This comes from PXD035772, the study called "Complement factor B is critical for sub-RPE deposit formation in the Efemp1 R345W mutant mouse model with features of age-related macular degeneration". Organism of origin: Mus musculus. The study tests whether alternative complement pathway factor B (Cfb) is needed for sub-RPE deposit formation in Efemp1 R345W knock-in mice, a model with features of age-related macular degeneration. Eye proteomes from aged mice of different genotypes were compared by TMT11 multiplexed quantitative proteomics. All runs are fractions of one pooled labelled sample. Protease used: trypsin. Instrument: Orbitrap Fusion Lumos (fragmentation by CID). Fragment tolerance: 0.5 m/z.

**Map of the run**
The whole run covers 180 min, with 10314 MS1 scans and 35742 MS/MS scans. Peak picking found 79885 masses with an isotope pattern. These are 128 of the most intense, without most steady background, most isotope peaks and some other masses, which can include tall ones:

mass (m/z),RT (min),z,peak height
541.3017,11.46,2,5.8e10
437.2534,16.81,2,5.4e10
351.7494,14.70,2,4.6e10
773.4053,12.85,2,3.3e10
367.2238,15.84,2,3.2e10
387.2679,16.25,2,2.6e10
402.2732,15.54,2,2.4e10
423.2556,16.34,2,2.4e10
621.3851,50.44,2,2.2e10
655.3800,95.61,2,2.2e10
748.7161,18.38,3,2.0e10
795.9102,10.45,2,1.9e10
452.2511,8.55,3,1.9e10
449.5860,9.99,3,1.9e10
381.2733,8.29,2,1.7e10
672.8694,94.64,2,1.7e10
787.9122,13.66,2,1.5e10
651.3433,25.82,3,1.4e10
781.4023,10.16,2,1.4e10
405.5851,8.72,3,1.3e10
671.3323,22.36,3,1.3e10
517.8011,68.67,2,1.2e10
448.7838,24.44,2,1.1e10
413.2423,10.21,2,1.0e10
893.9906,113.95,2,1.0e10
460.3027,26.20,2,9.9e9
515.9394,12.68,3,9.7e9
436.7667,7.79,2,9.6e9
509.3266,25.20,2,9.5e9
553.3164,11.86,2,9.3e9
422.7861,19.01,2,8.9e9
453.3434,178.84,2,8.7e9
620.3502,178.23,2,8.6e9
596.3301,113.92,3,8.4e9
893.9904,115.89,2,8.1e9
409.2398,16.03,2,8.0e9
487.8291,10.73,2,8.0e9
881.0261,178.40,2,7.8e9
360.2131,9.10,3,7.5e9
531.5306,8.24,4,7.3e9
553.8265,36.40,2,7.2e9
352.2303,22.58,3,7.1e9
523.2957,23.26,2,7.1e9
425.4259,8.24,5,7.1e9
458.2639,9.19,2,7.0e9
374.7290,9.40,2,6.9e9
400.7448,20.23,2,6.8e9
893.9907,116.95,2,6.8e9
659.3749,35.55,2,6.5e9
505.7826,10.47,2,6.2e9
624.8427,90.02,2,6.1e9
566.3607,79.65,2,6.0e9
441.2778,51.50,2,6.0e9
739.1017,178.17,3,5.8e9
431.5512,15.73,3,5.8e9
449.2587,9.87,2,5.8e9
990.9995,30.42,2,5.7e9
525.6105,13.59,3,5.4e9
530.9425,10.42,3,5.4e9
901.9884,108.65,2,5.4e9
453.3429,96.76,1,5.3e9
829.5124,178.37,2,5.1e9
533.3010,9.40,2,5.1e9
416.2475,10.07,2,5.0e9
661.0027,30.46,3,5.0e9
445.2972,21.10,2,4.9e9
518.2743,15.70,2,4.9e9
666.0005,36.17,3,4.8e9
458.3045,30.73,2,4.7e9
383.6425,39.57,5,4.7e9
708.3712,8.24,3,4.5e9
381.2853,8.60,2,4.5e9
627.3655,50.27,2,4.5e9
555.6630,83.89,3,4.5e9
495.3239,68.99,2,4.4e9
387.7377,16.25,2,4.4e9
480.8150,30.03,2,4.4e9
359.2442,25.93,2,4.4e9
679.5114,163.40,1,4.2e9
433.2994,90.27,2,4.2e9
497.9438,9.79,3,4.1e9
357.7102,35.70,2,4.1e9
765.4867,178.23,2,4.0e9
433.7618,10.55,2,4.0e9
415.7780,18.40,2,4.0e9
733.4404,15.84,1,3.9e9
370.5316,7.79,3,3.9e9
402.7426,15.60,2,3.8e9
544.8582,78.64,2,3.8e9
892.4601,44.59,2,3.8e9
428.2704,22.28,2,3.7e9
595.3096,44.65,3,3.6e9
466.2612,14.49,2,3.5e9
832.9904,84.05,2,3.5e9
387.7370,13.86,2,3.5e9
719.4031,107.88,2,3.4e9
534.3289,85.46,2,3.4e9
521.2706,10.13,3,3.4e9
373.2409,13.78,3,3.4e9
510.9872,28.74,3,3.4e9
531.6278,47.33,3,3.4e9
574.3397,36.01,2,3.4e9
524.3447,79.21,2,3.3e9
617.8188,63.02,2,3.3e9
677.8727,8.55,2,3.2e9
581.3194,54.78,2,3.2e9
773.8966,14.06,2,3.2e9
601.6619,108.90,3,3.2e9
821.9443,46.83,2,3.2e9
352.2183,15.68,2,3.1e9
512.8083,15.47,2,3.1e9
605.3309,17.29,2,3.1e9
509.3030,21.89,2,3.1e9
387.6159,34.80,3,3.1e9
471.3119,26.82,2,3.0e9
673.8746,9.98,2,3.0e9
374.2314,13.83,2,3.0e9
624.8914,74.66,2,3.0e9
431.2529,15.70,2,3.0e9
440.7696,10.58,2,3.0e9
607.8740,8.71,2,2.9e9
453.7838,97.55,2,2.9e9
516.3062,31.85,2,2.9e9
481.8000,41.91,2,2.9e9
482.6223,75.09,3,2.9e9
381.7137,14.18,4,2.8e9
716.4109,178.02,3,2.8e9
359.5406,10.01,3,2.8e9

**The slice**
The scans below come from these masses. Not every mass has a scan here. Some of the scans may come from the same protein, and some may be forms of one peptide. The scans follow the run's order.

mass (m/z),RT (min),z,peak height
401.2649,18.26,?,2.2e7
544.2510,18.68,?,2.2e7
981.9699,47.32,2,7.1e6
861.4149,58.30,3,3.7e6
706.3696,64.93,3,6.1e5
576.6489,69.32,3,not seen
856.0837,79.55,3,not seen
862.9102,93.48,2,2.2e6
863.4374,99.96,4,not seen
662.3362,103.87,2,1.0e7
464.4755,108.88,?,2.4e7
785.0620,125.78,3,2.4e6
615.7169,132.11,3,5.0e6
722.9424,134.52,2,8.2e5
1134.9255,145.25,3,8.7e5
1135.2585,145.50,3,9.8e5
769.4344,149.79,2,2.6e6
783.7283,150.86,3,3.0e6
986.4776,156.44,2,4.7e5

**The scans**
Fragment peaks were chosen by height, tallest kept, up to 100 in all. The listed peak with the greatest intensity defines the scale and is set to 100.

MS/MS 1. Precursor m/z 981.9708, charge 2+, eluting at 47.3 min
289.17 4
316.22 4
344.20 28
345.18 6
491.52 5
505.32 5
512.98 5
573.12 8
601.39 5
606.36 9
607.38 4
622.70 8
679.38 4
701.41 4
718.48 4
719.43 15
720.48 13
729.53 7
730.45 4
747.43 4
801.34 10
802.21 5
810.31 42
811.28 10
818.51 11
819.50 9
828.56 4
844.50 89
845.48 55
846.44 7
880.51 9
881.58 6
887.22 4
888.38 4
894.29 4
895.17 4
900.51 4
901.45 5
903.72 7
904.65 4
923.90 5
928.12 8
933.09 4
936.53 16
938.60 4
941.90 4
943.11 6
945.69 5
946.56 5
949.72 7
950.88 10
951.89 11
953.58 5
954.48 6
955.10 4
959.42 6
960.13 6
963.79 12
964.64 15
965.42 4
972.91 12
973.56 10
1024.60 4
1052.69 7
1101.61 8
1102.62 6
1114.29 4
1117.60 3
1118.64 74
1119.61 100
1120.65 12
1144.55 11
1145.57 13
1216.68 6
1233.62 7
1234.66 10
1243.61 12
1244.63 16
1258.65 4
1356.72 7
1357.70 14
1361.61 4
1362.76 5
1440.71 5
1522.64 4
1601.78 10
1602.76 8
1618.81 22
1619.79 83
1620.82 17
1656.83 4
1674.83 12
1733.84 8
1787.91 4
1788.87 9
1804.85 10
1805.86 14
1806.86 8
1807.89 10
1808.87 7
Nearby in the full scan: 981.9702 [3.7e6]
Fragment assignments: y(2) at 289.17; y(4) at 505.32; y(5) at 606.36; y(6) at 719.43; y(7) at 818.51; y(8)(2+) at 491.52; y(9) at 1118.64; y(10) at 1233.62; y(11) at 1362.76; y(12) at 1522.64; y(13) at 1619.79; y(13)(2+) at 810.31; b(1) at 344.20; b(3) at 601.39; b(4) at 730.45; b(7) at 1145.57; b(8) at 1244.63; b(9) at 1357.70; b(12) at 1674.83; b(13) at 1788.87; y(6)-18 at 701.41; y(9)-17 at 1101.61; y(13)-18 at 1601.78; b(10)-18 at 1440.71; b(12)-18 at 1656.83; a(1) at 316.22; a(6) at 954.48; a(7) at 1117.60; prec-18(2+) at 972.91; y(5) iso1 at 607.38; y(9)-17 iso1 at 1102.62; y(13) iso1 at 1620.82
Top hit: [TMT6plex]-NPC[Carbamidomethyl]Q[Deamidated]DHYVLTSENR (60%) or [TMT6plex]-NPC[Carbamidomethyl]QDHYVLTSENR isolated at M+1 (30%)
Protein: EGF-containing fibulin-like extracellular matrix protein 1 (Efemp1, Q8BPB5)

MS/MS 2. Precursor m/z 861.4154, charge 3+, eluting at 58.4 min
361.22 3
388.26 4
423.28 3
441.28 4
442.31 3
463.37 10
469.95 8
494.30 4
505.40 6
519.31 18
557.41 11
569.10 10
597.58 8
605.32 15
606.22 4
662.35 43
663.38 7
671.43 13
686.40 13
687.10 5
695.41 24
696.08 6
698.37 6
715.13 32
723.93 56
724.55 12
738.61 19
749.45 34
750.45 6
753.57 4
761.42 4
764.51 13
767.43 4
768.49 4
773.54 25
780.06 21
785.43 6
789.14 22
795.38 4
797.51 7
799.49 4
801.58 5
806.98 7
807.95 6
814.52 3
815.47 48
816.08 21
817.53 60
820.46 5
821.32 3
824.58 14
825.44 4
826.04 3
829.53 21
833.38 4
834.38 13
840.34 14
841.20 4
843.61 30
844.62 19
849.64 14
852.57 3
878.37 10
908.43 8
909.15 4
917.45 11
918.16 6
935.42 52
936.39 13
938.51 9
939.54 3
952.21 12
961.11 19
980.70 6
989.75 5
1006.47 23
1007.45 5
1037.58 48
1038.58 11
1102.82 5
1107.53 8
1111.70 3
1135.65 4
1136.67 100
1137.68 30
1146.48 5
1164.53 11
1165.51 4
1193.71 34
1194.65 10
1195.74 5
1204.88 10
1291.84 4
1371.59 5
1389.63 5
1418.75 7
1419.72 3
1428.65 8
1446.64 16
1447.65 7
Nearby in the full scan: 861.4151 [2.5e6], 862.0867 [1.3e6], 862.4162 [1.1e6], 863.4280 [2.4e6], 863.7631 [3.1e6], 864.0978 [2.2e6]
Fragment assignments: y(3) at 361.22; y(5) at 605.32; y(6) at 662.35; y(7) at 749.45; y(8) at 878.37; y(9) at 935.42; y(10) at 1006.47; y(11) at 1107.53; y(12) at 1164.53; y(14) at 1389.63; y(14)(2+) at 695.41; y(15) at 1446.64; y(15)(2+) at 723.93; y(16)(2+) at 773.54; b(2) at 388.26; b(5) at 671.43; b(6) at 768.49; b(8) at 938.51; b(8)(2+) at 469.95; b(9) at 1037.58; b(9)(2+) at 519.31; b(10) at 1136.67; b(11) at 1193.71; b(13) at 1418.75; b(14)(2+) at 738.61; b(15)(2+) at 789.14; b(16)(2+) at 824.58; b(19)(2+) at 961.11; b(22)(2+) at 1111.70; b(24)(2+) at 1204.88; y(12)-18 at 1146.48; y(14)-18(2+) at 686.40; y(15)-18 at 1428.65; y(16)-18(2+) at 764.51; b(15)-18(2+) at 780.06; b(16)-18(2+) at 815.47; b(19)-18(2+) at 952.21; y(9)-18 or b(18)(2+) at 917.45; y(5) iso1 at 606.22; y(6) iso1 at 663.38; y(9) iso1 at 936.39; b(8) iso1 at 939.54; y(10) iso1 at 1007.45; b(9) iso1 at 1038.58; b(10) iso1 at 1137.68; y(12) iso1 at 1165.51; b(11) iso1 at 1194.65; b(13) iso1 at 1419.72; y(15) iso1 at 1447.65
Top hit: [TMT6plex]-TGP[Oxidation]P[Oxidation]GPP[Oxidation]GVVGPQGTAGESGPM[Oxidation]GER (45%) or [TMT6plex]-TGP[Oxidation]P[Oxidation]GPP[Oxidation]GVVGPQGTAGESGP[Oxidation]MGER (20%) or none of these (35%)
Protein: Collagen alpha-2(XI) chain (Col11a2, Q64739), if the peptide is right

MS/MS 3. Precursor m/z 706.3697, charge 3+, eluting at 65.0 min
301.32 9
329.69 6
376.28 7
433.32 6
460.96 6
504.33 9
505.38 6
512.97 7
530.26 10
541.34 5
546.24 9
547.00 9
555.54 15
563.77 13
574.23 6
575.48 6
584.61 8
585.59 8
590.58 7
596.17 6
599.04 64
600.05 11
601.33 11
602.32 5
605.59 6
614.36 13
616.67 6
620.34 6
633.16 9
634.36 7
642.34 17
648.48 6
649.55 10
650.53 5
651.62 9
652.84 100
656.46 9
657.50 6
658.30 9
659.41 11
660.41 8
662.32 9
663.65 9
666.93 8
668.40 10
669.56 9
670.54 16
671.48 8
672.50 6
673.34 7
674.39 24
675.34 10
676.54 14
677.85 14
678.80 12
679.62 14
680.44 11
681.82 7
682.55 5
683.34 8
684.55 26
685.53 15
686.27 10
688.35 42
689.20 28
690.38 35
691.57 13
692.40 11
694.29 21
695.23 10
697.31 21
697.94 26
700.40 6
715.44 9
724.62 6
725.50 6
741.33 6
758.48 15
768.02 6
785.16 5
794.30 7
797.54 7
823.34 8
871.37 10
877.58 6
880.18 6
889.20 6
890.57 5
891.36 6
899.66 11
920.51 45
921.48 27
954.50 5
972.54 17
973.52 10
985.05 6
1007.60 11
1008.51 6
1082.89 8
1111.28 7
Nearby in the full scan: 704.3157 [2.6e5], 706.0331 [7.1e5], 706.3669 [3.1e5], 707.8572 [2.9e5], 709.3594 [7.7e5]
Fragment assignments: y(1) at 376.28; y(4) at 649.55; y(6) at 823.34; y(7) at 920.51; y(8) at 1007.60; y(8)(2+) at 504.33; y(15)(2+) at 880.18; b(3) at 530.26; b(5) at 758.48; b(7) at 972.54; b(8)(2+) at 555.54; b(9)(2+) at 599.04; b(5)-17 at 741.33; b(7)-18 at 954.50; y(4) iso1 at 650.53; y(7) iso1 at 921.48; b(7) iso1 at 973.52; y(8) iso1 at 1008.51
Top hit: [TMT6plex]-QGDLDITHSPSSGSEK[TMT6plex] isolated at M+1 (99%)
Protein: Protein mono-ADP-ribosyltransferase PARP14 (Parp14, Q2EMV9)

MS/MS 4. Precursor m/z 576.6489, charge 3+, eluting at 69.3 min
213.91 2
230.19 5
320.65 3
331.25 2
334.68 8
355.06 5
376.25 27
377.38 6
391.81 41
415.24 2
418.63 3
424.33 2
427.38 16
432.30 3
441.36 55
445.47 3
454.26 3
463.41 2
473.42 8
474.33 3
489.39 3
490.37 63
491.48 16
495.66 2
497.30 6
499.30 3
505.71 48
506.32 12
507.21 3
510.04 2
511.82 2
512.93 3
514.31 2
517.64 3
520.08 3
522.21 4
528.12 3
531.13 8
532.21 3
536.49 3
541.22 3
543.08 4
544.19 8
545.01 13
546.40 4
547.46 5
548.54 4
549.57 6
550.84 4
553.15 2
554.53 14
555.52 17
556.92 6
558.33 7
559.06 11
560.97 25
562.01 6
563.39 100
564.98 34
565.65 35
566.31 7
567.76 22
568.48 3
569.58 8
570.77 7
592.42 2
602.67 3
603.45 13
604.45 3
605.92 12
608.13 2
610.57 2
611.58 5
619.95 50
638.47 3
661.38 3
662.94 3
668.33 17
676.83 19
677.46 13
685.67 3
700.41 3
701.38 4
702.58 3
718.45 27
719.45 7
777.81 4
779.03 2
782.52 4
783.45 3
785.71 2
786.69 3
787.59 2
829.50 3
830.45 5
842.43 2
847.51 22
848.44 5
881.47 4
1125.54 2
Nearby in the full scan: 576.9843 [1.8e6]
Fragment assignments: y(1) at 376.25; y(2) at 490.37; y(3) at 603.45; y(4) at 718.45; y(5) at 847.51; y(5)(2+) at 424.33; b(2) at 454.26; b(4) at 668.33; b(4)(2+) at 334.68; b(5) at 782.52; b(5)(2+) at 391.81; b(6) at 881.47; b(6)(2+) at 441.36; b(7)(2+) at 505.71; b(8) at 1125.54; b(8)(2+) at 563.39; b(9)(2+) at 619.95; b(10)(2+) at 676.83; y(4)-18 at 700.41; b(8)-18(2+) at 554.53; y(1) iso1 at 377.38; y(2) iso1 at 491.48; y(3) iso1 at 604.45; y(4) iso1 at 719.45; b(5) iso1 at 783.45; y(5) iso1 at 848.44
Top hit: [TMT6plex]-SHDVNVEDLNK[TMT6plex] (99%)
Protein: Uveal autoantigen with coiled-coil domains and ankyrin repeats (Uaca, Q8CGB3)

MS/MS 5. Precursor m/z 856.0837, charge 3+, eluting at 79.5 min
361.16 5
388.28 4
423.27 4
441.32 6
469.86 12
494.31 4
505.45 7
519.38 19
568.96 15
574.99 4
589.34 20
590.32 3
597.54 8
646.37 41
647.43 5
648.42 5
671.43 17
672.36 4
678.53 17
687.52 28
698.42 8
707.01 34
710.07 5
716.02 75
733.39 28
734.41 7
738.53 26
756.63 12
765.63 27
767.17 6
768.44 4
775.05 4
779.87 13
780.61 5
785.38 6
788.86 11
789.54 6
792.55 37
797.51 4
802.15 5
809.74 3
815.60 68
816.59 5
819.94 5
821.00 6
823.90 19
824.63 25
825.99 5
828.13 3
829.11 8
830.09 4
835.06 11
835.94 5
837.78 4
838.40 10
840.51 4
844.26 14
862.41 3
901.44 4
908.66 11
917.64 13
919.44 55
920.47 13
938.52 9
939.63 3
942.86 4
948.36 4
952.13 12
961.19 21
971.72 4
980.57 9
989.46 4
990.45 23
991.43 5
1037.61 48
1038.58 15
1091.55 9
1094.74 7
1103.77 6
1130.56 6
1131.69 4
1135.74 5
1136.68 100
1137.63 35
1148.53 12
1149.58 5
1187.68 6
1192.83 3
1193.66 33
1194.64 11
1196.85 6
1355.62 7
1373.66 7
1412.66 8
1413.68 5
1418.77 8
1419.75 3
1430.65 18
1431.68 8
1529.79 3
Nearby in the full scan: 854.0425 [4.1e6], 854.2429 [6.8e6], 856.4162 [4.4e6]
Fragment assignments: y(3) at 361.16; y(5) at 589.34; y(6) at 646.37; y(7) at 733.39; y(8) at 862.41; y(9) at 919.44; y(10) at 990.45; y(11) at 1091.55; y(12) at 1148.53; y(12)(2+) at 574.99; y(14) at 1373.66; y(14)(2+) at 687.52; y(15) at 1430.65; y(15)(2+) at 716.02; y(16) at 1529.79; y(16)(2+) at 765.63; b(2) at 388.28; b(5) at 671.43; b(6) at 768.44; b(8) at 938.52; b(8)(2+) at 469.86; b(9) at 1037.61; b(9)(2+) at 519.38; b(10) at 1136.68; b(10)(2+) at 568.96; b(11) at 1193.66; b(11)(2+) at 597.54; b(13) at 1418.77; b(13)(2+) at 710.07; b(14)(2+) at 738.53; b(15)(2+) at 788.86; b(16)(2+) at 824.63; b(18)(2+) at 917.64; b(19)(2+) at 961.19; b(22)(2+) at 1103.77; y(9)-18 at 901.44; y(12)-18 at 1130.56; y(14)-18 at 1355.62; y(14)-18(2+) at 678.53; y(15)-18 at 1412.66; y(15)-18(2+) at 707.01; y(16)-18(2+) at 756.63; b(15)-18(2+) at 779.87; b(18)-18(2+) at 908.66; b(19)-18(2+) at 952.13; b(20)-18(2+) at 980.57; y(5) iso1 at 590.32; y(6) iso1 at 647.43; b(5) iso1 at 672.36; y(7) iso1 at 734.41; y(9) iso1 at 920.47; b(8) iso1 at 939.63; y(10) iso1 at 991.43; b(9) iso1 at 1038.58; y(12)-18 iso1 at 1131.69; b(10) iso1 at 1137.63; y(12) iso1 at 1149.58; b(11) iso1 at 1194.64; b(13) iso1 at 1419.75; y(15) iso1 at 1431.68
Top hit: [TMT6plex]-TGP[Oxidation]P[Oxidation]GPP[Oxidation]GVVGPQGTAGESGPMGER (65%) or none of these (35%)
Protein: Collagen alpha-2(XI) chain (Col11a2, Q64739), if the peptide is right

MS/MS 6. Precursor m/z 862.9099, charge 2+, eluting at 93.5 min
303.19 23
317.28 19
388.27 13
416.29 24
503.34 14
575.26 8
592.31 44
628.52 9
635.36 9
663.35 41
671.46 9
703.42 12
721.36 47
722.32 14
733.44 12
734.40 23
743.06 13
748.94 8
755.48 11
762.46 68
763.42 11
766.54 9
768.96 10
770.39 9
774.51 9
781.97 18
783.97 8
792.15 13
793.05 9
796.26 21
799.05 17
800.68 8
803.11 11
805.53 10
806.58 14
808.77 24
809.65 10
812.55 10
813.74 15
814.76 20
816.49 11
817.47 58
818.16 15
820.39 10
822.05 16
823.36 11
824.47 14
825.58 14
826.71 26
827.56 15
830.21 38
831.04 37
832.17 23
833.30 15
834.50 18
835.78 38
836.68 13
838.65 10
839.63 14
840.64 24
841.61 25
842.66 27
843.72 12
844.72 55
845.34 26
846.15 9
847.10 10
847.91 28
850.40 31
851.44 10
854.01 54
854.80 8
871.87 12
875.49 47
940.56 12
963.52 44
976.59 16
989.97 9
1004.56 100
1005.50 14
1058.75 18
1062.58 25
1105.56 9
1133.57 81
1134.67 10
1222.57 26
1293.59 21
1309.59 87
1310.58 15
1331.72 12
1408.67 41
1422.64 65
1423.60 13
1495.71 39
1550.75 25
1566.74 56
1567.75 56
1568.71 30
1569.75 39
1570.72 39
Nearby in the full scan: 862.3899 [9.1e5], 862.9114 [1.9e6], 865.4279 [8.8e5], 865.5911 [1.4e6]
Fragment assignments: y(2) at 303.19; y(4) at 592.31; y(5) at 721.36; y(6) at 850.40; y(7) at 963.52; y(8) at 1062.58; y(9) at 1222.57; y(10) at 1309.59; y(11) at 1408.67; b(1) at 317.28; b(2) at 416.29; b(3) at 503.34; b(4) at 663.35; b(5) at 762.46; b(6) at 875.49; b(7) at 1004.56; b(8) at 1133.57; b(9) at 1293.59; b(10) at 1422.64; b(11) at 1550.75; y(4)-17 at 575.26; a(2) at 388.27; a(4) at 635.36; a(5) at 734.40; a(7) at 976.59; prec-18(2+) at 854.01; y(5) iso1 at 722.32; b(5) iso1 at 763.42; y(6) iso1 at 851.44; b(7) iso1 at 1005.50; b(8) iso1 at 1134.67; y(10) iso1 at 1310.58; b(10) iso1 at 1423.60
Top hit: [TMT6plex]-SVSC[Carbamidomethyl]VLEEC[Carbamidomethyl]EQR (99%)
Protein: Protein mono-ADP-ribosyltransferase PARP14 (Parp14, Q2EMV9)

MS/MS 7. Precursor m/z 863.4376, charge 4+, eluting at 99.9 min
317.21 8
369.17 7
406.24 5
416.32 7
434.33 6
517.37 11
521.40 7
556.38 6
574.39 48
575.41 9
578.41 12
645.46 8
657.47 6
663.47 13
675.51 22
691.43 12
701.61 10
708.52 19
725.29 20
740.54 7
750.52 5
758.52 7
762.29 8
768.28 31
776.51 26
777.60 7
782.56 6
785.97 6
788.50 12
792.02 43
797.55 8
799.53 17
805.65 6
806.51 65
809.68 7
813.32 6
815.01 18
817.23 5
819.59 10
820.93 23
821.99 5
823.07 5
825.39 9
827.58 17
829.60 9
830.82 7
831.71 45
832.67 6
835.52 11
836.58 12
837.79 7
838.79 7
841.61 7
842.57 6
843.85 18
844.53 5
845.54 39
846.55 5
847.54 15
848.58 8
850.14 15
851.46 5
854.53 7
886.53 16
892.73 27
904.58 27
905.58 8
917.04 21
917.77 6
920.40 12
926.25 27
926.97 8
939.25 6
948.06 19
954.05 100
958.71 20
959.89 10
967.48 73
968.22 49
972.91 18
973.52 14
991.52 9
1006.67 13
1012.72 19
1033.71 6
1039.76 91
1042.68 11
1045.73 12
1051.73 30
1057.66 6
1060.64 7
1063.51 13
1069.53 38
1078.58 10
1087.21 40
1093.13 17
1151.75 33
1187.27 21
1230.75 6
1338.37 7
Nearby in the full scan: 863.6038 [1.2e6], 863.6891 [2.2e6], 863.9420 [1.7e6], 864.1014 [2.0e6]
Fragment assignments: y(3) at 317.21; y(4) at 416.32; y(5) at 517.37; y(6) at 574.39; y(7) at 675.51; y(8) at 776.51; y(9) at 847.54; y(10) at 904.58; y(11) at 991.52; y(12) at 1078.58; b(12)(2+) at 788.50; b(14)(2+) at 917.04; b(15)(2+) at 967.48; b(18)(2+) at 1087.21; b(19)(2+) at 1151.75; b(20)(2+) at 1187.27; b(21)(2+) at 1230.75; b(24)(2+) at 1338.37; y(6)-18 at 556.38; y(7)-18 at 657.47; y(8)-18 at 758.52; y(9)-18 at 829.60; y(10)-18 at 886.53; y(11)-18 at 973.52; y(12)-18 at 1060.64; y(6) iso1 at 575.41; y(8) iso1 at 777.60; y(9) iso1 at 848.58; y(10) iso1 at 905.58
Top hit: [TMT6plex]-TAQIIVN[Deamidated]NEHPQQETPAAEASSGATTGTVAAR (40%) or [TMT6plex]-TAQIIVNN[Deamidated]EHPQQETPAAEASSGATTGTVAAR (35%) or [TMT6plex]-TAQ[Deamidated]IIVNNEHPQQETPAAEASSGATTGTVAAR (15%) or [TMT6plex]-TAQIIVNNEHPQ[Deamidated]QETPAAEASSGATTGTVAAR (5%)
Protein: EGF-containing fibulin-like extracellular matrix protein 1 (Efemp1, Q8BPB5)

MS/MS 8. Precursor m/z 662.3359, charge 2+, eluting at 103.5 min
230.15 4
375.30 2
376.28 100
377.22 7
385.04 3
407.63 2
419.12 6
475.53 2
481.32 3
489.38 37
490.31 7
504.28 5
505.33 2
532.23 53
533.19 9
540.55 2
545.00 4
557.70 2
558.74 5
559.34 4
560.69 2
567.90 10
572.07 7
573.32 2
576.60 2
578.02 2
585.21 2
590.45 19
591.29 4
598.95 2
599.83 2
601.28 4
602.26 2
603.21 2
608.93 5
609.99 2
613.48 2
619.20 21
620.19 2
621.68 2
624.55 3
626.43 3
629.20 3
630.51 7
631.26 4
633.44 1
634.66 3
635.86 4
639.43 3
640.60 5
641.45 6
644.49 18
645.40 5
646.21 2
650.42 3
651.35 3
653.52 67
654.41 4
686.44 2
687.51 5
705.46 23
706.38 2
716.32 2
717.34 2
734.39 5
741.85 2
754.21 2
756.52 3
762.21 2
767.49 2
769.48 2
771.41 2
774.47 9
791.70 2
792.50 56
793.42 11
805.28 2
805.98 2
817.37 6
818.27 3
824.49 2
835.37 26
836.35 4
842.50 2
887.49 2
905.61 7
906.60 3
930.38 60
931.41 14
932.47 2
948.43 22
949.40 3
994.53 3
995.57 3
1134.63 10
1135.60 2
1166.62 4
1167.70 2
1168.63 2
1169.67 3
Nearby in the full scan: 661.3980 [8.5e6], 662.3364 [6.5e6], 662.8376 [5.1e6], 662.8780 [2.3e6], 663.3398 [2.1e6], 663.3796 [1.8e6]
Fragment assignments: y(1) at 376.28; y(2) at 489.38; y(3) at 590.45; y(4) at 705.46; y(5) at 792.50; y(6) at 905.61; y(8) at 1134.63; y(8)(2+) at 567.90; b(3) at 419.12; b(4) at 532.23; b(5) at 619.20; b(6) at 734.39; b(7) at 835.37; b(8) at 948.43; y(4)-18 at 687.51; y(5)-18 at 774.47; y(6)-18 at 887.49; b(5)-18 at 601.28; b(6)-18 at 716.32; b(7)-18 at 817.37; b(8)-18 at 930.38; a(4) at 504.28; prec-18(2+) at 653.52; y(1) iso1 at 377.22; y(2) iso1 at 490.31; b(4) iso1 at 533.19; b(5) iso1 at 620.19; y(4) iso1 at 706.38; y(5) iso1 at 793.42; b(7) iso1 at 836.35; y(6) iso1 at 906.60; b(8) iso1 at 949.40; y(8) iso1 at 1135.60
Top hit: [Acetyl]-M[Oxidation]DNLSDTLK[TMT6plex] (99%)
Protein: Rap1 GTPase-GDP dissociation stimulator 1 (Rap1gds1, E9Q912)

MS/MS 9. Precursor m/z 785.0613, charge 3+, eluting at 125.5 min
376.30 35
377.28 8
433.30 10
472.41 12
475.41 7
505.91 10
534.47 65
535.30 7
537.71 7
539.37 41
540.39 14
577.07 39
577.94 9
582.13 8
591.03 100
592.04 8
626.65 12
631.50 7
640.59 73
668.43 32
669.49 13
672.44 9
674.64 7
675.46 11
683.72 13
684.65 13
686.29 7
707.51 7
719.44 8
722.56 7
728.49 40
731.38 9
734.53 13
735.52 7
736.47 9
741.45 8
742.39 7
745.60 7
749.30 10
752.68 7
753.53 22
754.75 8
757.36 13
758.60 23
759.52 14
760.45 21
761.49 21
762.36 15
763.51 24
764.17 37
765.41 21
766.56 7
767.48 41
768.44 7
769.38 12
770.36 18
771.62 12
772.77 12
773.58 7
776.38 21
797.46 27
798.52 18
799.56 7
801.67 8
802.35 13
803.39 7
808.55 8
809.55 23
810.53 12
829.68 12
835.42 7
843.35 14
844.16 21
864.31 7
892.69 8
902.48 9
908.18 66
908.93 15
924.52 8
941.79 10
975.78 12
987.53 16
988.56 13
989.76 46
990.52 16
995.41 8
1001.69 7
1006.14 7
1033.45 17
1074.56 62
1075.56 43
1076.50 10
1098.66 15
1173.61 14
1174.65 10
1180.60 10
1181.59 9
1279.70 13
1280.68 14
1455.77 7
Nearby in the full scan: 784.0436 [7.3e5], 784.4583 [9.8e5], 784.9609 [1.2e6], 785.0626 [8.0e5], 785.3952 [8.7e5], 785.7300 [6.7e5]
Fragment assignments: y(1) at 376.30; y(2) at 539.37; y(3) at 668.43; y(4) at 797.46; y(5) at 987.53; y(6) at 1074.56; y(6)(2+) at 537.71; y(7) at 1173.61; y(9)(2+) at 672.44; b(7)(2+) at 505.91; b(8)(2+) at 534.47; b(9) at 1180.60; b(9)(2+) at 591.03; b(10) at 1279.70; b(10)(2+) at 640.59; b(13)(2+) at 843.35; b(15)(2+) at 989.76; b(10)-18(2+) at 631.50; y(13)(2+) or b(14)(2+) at 908.18; y(1) iso1 at 377.28; y(2) iso1 at 540.39; y(3) iso1 at 669.49; y(6) iso1 at 1075.56; y(7) iso1 at 1174.65; b(9) iso1 at 1181.59
Top hit: [TMT6plex]-GHDLNEDGLVSW[Trp->Kynurenin]EEYK[TMT6plex] (90%)
Protein: Calumenin (Calu, O35887)

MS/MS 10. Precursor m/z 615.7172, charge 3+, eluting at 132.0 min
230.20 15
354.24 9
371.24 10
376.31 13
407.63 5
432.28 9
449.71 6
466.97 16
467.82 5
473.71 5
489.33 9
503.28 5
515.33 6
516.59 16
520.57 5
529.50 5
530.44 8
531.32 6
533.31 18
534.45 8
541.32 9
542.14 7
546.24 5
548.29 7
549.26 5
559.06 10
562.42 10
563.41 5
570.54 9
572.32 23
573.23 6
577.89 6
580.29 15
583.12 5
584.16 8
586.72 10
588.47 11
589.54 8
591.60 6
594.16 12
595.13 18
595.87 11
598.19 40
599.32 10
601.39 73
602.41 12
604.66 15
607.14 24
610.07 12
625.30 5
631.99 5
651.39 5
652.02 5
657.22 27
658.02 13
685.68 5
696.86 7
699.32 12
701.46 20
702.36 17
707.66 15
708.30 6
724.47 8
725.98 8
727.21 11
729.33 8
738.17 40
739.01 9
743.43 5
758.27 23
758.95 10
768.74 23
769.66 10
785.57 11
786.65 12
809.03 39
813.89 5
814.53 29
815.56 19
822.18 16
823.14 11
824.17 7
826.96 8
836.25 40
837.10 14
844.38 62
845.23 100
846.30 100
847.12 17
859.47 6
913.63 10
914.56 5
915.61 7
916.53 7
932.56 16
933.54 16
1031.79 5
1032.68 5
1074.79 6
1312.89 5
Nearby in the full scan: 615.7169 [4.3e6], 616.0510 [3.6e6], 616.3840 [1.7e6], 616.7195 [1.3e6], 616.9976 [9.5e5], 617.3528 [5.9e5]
Fragment assignments: y(3) at 371.24; y(5) at 785.57; y(6) at 932.56; y(6)(2+) at 466.97; y(7) at 1031.79; y(7)(2+) at 516.59; y(10) at 1312.89; y(10)(2+) at 657.22; y(11)(2+) at 707.66; y(12)(2+) at 758.27; b(2) at 432.28; b(3) at 533.31; b(5) at 701.46; b(6) at 814.53; b(7) at 913.63; b(10)(2+) at 738.17; b(11)(2+) at 786.65; b(12)(2+) at 836.25; y(3)-17 at 354.24; y(6)-17 at 915.61; b(3)-18 at 515.33; prec-18(3+) at 610.07; b(3) iso1 at 534.45; b(6) iso1 at 815.56; b(7) iso1 at 914.56
Top hit: [TMT6plex]-TTTPALVFGK[TMT6plex]PVR (99%)
Protein: Matrin-3 (Matr3, Q8K310)

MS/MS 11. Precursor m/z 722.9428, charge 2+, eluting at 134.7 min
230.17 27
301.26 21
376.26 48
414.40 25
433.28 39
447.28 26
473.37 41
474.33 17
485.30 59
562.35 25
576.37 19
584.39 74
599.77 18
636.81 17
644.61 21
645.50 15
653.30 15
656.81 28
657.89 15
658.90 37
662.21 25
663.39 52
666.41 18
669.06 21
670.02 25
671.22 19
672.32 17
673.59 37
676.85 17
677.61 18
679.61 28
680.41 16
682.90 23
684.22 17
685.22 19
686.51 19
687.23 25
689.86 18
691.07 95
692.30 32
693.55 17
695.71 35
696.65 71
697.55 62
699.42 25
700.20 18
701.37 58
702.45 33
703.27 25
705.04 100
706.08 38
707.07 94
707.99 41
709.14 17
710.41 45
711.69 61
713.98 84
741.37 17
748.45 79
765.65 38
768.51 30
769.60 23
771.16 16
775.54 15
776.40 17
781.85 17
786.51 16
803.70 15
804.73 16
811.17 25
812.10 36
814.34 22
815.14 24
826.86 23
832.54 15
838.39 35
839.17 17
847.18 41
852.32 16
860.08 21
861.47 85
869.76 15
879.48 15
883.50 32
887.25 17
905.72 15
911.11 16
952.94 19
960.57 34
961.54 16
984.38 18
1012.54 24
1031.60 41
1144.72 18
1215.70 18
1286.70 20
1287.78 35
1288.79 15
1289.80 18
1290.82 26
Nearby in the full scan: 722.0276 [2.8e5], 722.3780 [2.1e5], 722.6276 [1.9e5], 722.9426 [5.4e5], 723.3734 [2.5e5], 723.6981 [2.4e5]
Fragment assignments: y(1) at 376.26; y(2) at 433.28; y(3) at 562.35; y(5) at 748.45; y(6) at 861.47; y(7) at 960.57; y(8) at 1031.60; y(9) at 1144.72; b(1) at 301.26; b(2) at 414.40; b(3) at 485.30; b(4) at 584.39; b(7) at 883.50; b(8) at 1012.54; prec-18(2+) at 713.98; y(7) iso1 at 961.54
Top hit: [TMT6plex]-ALAVLGEEGK[TMT6plex] (99%)
Protein: BLOC-2 complex member HPS6 (Hps6, Q8BLY7)

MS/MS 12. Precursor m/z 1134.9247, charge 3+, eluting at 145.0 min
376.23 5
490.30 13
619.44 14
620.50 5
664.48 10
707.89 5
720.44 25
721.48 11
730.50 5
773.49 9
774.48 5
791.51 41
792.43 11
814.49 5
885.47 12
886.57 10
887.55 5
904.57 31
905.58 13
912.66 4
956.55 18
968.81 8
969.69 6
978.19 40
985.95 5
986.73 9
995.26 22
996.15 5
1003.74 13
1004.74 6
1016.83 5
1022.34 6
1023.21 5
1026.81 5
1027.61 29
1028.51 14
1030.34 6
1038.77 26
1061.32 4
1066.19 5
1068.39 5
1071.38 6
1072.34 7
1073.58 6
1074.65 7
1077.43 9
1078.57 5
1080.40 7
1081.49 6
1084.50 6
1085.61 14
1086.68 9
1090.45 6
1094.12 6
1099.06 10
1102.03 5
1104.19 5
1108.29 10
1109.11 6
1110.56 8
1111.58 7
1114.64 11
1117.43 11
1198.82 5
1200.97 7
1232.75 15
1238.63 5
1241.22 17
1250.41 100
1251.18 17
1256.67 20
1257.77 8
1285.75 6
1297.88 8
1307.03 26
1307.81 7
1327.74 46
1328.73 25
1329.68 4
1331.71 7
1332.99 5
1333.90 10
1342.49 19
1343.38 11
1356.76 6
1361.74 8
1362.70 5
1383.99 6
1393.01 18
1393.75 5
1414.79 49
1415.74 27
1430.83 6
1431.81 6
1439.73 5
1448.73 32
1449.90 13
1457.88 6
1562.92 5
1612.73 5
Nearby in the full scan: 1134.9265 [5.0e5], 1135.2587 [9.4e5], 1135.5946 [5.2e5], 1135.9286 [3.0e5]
Fragment assignments: y(1) at 376.23; y(2) at 490.30; y(3) at 619.44; y(4) at 720.44; y(5) at 791.51; y(6) at 904.57; y(7) at 1003.74; y(9) at 1232.75; y(10) at 1361.74; y(11) at 1448.73; y(16)(2+) at 995.26; y(17)(2+) at 1038.77; b(6) at 814.49; b(7) at 885.47; b(8) at 956.55; b(9) at 1027.61; b(11) at 1256.67; b(12) at 1327.74; b(12)(2+) at 664.48; b(13) at 1414.79; b(18)(2+) at 978.19; b(23)(2+) at 1250.41; b(24)(2+) at 1307.03; b(25)(2+) at 1342.49; b(26)(2+) at 1393.01; y(5)-18 at 773.49; y(8)-17 at 1114.64; y(11)-18 at 1430.83; y(11)-17 at 1431.81; b(10)-18 at 1110.56; b(11)-18 at 1238.63; b(23)-18(2+) at 1241.22; b(24)-18(2+) at 1297.88; y(3) iso1 at 620.50; y(4) iso1 at 721.48; y(5) iso1 at 792.43; y(6) iso1 at 905.58; y(7) iso1 at 1004.74; b(9) iso1 at 1028.51; b(10)-18 iso1 at 1111.58; b(11) iso1 at 1257.77; b(12) iso1 at 1328.73; y(10) iso1 at 1362.70; b(13) iso1 at 1415.74; y(11) iso1 at 1449.90
Top hit: [TMT6plex]-APEASEAAATQASPTTQLSETQVLATENK[TMT6plex] (99%)
Protein: Melanoma-associated antigen D1 (Maged2, Q9ER67)

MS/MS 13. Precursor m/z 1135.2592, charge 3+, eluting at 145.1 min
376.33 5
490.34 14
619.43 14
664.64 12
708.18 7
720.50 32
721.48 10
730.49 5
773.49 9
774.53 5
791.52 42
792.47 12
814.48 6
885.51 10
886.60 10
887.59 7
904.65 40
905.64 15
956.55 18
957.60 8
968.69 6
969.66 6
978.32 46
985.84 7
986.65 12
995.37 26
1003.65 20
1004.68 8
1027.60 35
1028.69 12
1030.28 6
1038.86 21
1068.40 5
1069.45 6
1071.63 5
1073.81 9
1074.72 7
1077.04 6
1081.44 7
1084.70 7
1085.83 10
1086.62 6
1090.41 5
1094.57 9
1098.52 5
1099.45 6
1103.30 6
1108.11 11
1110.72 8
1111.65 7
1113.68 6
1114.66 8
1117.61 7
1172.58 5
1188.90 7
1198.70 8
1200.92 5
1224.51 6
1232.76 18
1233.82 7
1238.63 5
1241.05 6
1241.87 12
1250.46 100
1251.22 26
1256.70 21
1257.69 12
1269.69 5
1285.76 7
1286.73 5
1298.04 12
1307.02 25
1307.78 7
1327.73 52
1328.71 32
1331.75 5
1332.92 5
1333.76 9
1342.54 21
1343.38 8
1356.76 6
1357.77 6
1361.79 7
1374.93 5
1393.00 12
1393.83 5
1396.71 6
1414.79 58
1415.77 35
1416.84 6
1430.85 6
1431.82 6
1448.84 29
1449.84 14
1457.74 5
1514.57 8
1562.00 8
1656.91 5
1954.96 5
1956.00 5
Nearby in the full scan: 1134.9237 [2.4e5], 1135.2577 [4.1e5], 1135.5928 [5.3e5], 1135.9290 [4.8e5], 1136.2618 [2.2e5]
Fragment assignments: y(1) at 376.33; y(2) at 490.34; y(3) at 619.43; y(4) at 720.50; y(5) at 791.52; y(6) at 904.65; y(7) at 1003.65; y(9) at 1232.76; y(10) at 1361.79; y(11) at 1448.84; y(12) at 1562.00; y(16)(2+) at 995.37; y(17)(2+) at 1038.86; b(6) at 814.48; b(7) at 885.51; b(8) at 956.55; b(9) at 1027.60; b(11) at 1256.70; b(12) at 1327.73; b(12)(2+) at 664.64; b(13) at 1414.79; b(18)(2+) at 978.32; b(23)(2+) at 1250.46; b(24)(2+) at 1307.02; b(25)(2+) at 1342.54; b(27)(2+) at 1457.74; y(5)-18 at 773.49; y(6)-18 at 886.60; y(8)-18 at 1113.68; y(8)-17 at 1114.66; y(11)-17 at 1431.82; b(10)-18 at 1110.72; b(11)-18 at 1238.63; b(13)-18 at 1396.71; b(18)-18(2+) at 969.66; b(23)-18(2+) at 1241.87; b(25)-18(2+) at 1333.76; y(7)-17 or y(16)-18(2+) at 986.65; y(4) iso1 at 721.48; y(5) iso1 at 792.47; y(6) iso1 at 905.64; b(8) iso1 at 957.60; y(7) iso1 at 1004.68; b(9) iso1 at 1028.69; b(10)-18 iso1 at 1111.65; y(9) iso1 at 1233.82; b(11) iso1 at 1257.69; b(12) iso1 at 1328.71; b(13) iso1 at 1415.77; y(11) iso1 at 1449.84
Top hit: [TMT6plex]-APEASEAAATQASPTTQ[Deamidated]LSETQVLATENK[TMT6plex] (40%) or [TMT6plex]-APEASEAAATQASPTTQLSETQVLATENK[TMT6plex] isolated at M+1 (35%) or [TMT6plex]-APEASEAAATQ[Deamidated]ASPTTQLSETQVLATENK[TMT6plex] (15%)
Protein: Melanoma-associated antigen D1 (Maged2, Q9ER67)

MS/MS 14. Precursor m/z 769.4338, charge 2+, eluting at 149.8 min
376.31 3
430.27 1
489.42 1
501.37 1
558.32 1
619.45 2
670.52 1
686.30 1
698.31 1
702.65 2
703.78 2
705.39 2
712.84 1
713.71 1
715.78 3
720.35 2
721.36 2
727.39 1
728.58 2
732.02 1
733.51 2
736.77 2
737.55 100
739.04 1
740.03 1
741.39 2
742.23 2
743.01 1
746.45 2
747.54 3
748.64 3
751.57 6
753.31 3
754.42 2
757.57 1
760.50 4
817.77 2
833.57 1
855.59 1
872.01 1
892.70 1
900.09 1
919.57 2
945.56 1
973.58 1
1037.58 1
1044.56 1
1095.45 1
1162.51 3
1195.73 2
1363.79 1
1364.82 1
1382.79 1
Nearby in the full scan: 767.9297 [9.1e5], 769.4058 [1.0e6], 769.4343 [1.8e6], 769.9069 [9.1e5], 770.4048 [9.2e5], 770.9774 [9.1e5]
Fragment assignments: b(7) at 919.57; prec-18(2+) at 760.50
Top hit: [TMT6plex]-SLAGM[Oxidation]LTPYIAR (90%)
Protein: DnaJ heat shock protein family (Hsp40) member C13 (Dnajc13, D4AFX7)

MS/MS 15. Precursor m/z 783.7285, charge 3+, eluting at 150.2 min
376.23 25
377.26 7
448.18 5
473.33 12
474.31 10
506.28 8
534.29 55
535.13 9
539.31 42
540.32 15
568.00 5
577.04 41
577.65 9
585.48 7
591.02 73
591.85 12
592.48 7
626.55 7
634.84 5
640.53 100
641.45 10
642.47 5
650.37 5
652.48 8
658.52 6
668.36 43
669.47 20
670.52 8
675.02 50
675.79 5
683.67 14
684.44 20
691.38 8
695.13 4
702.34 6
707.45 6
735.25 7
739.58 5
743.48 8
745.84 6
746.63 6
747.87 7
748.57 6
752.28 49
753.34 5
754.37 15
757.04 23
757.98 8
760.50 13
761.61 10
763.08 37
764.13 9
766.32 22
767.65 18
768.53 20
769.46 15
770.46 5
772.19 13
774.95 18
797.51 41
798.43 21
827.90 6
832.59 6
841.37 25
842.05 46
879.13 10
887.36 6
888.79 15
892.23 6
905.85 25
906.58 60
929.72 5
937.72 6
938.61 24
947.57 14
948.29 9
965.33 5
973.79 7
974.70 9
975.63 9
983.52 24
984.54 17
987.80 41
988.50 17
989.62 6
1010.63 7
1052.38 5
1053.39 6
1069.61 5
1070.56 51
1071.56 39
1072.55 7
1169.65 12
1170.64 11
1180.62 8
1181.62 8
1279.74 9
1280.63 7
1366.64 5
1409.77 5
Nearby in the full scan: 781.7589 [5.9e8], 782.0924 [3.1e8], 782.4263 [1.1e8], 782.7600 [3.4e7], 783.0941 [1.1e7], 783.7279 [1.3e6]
Compared with scan 9, this peptide measures about 4.00 Da lighter. Recurring here: scan 9's b(8)(2+), b(9), b(9)(2+), b(10), b(10)(2+), y(1), y(3) and y(4). Shifted by that mass, divided by the ion's charge: scan 9's b(13)(2+) to 841.37, b(15)(2+) to 987.80, y(5) to 983.52, y(6) to 1070.56, y(7) to 1169.65.
Fragment assignments: y(1) at 376.23; y(3) at 668.36; y(4) at 797.51; y(5) at 983.52; y(6) at 1070.56; y(7) at 1169.65; b(4) at 652.48; b(5) at 766.32; b(6)(2+) at 448.18; b(8)(2+) at 534.29; b(9) at 1180.62; b(9)(2+) at 591.02; b(10) at 1279.74; b(10)(2+) at 640.53; b(11) at 1366.64; b(13)(2+) at 841.37; b(15)(2+) at 987.80; y(3)-18 at 650.37; b(11)-18(2+) at 675.02; y(2) or b(3) at 539.31; b(14)(2+) or y(13)(2+) at 905.85; y(1) iso1 at 377.26; y(3) iso1 at 669.47; y(4) iso1 at 798.43; y(5) iso1 at 984.54; y(6) iso1 at 1071.56; y(7) iso1 at 1170.64; b(10) iso1 at 1280.63
Top hit: [TMT6plex]-GHDLNEDGLVSWEEYK[TMT6plex] (99%)
Protein: Calumenin (Calu, O35887)

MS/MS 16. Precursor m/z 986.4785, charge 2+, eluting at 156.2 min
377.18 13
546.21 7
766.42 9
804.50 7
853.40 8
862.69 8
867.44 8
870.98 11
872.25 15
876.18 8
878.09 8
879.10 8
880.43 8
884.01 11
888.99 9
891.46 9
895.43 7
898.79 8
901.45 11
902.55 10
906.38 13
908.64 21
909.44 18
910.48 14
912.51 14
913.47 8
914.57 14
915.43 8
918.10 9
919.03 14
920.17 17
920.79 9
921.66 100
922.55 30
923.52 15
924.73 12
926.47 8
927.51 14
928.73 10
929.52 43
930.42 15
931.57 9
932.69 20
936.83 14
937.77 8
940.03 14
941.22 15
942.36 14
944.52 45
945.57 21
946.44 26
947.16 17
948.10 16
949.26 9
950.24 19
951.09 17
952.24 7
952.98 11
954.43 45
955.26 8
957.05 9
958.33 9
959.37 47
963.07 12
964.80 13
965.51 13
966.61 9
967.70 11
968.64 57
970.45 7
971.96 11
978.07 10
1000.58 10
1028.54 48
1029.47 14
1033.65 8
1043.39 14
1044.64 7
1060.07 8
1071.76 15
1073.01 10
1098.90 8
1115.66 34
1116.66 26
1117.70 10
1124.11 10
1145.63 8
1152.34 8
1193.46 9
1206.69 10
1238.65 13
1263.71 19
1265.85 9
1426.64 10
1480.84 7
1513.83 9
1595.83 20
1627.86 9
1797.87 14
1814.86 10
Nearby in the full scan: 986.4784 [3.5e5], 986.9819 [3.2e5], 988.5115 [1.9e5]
Fragment assignments: y(3) at 377.18; y(8) at 944.52; y(10) at 1206.69; y(11) at 1263.71; y(12) at 1426.64; y(13) at 1513.83; y(14) at 1627.86; b(3) at 546.21; b(5) at 766.42; b(6) at 929.52; b(7) at 1028.54; b(9) at 1238.65; b(11) at 1480.84; b(12) at 1595.83; b(14) at 1797.87; y(8)-18 at 926.47; y(8)-17 at 927.51; b(6)-17 at 912.51; a(6) at 901.45; a(7) at 1000.58; b(6)-17 iso1 at 913.47; b(6) iso1 at 930.42; y(8) iso1 at 945.57; b(7) iso1 at 1029.47
Top hit: [TMT6plex]-DNSYGYVPLLEDSDR (99%)
Protein: TRAF family member-associated NF-kappa-B activator (Tank, P70347)

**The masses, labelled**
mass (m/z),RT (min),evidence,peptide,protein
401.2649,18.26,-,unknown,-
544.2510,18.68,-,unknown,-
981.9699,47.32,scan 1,[TMT6plex]-NPC[Carbamidomethyl]Q[Deamidated]DHYVLTSENR (uncertain),Efemp1
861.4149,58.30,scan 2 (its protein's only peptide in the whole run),[TMT6plex]-TGP[Oxidation]P[Oxidation]GPP[Oxidation]GVVGPQGTAGESGPM[Oxidation]GER (only a guess),"Col11a2, if the peptide is right (rests on one peptide)"
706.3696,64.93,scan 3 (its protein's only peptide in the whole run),[TMT6plex]-QGDLDITHSPSSGSEK[TMT6plex] isolated at M+1,Parp14 (rests on one peptide)
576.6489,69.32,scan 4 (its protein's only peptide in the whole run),[TMT6plex]-SHDVNVEDLNK[TMT6plex],Uaca (rests on one peptide)
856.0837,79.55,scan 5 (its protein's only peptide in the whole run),[TMT6plex]-TGP[Oxidation]P[Oxidation]GPP[Oxidation]GVVGPQGTAGESGPMGER (uncertain),"Col11a2, if the peptide is right (rests on one peptide)"
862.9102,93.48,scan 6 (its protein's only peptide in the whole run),[TMT6plex]-SVSC[Carbamidomethyl]VLEEC[Carbamidomethyl]EQR,Parp14 (rests on one peptide)
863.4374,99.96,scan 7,[TMT6plex]-TAQIIVN[Deamidated]NEHPQQETPAAEASSGATTGTVAAR (site uncertain),Efemp1
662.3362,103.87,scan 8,[Acetyl]-M[Oxidation]DNLSDTLK[TMT6plex],Rap1gds1
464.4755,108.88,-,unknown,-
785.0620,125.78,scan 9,[TMT6plex]-GHDLNEDGLVSW[Trp->Kynurenin]EEYK[TMT6plex],Calu
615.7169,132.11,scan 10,[TMT6plex]-TTTPALVFGK[TMT6plex]PVR,Matr3
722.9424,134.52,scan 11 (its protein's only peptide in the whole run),[TMT6plex]-ALAVLGEEGK[TMT6plex],Hps6 (rests on one peptide)
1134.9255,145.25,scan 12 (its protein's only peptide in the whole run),[TMT6plex]-APEASEAAATQASPTTQLSETQVLATENK[TMT6plex],Maged2 (rests on one peptide)
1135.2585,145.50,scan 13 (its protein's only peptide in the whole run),[TMT6plex]-APEASEAAATQASPTTQ[Deamidated]LSETQVLATENK[TMT6plex] (uncertain),Maged2 (rests on one peptide)
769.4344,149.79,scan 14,[TMT6plex]-SLAGM[Oxidation]LTPYIAR,Dnajc13
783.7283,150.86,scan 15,[TMT6plex]-GHDLNEDGLVSWEEYK[TMT6plex],Calu
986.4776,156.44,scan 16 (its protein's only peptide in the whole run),[TMT6plex]-DNSYGYVPLLEDSDR,Tank (rests on one peptide)

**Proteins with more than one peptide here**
- Scans 1 and 7: 2 peptides of EGF-containing fibulin-like extracellular matrix protein 1 (Efemp1, Q8BPB5). These scans cover residues 74-105 and 363-376 of its 493 residues.
- Scans 3 and 6: 2 peptides of Protein mono-ADP-ribosyltransferase PARP14 (Parp14, Q2EMV9). These scans cover residues 120-135 and 1321-1332 of its 1817 residues.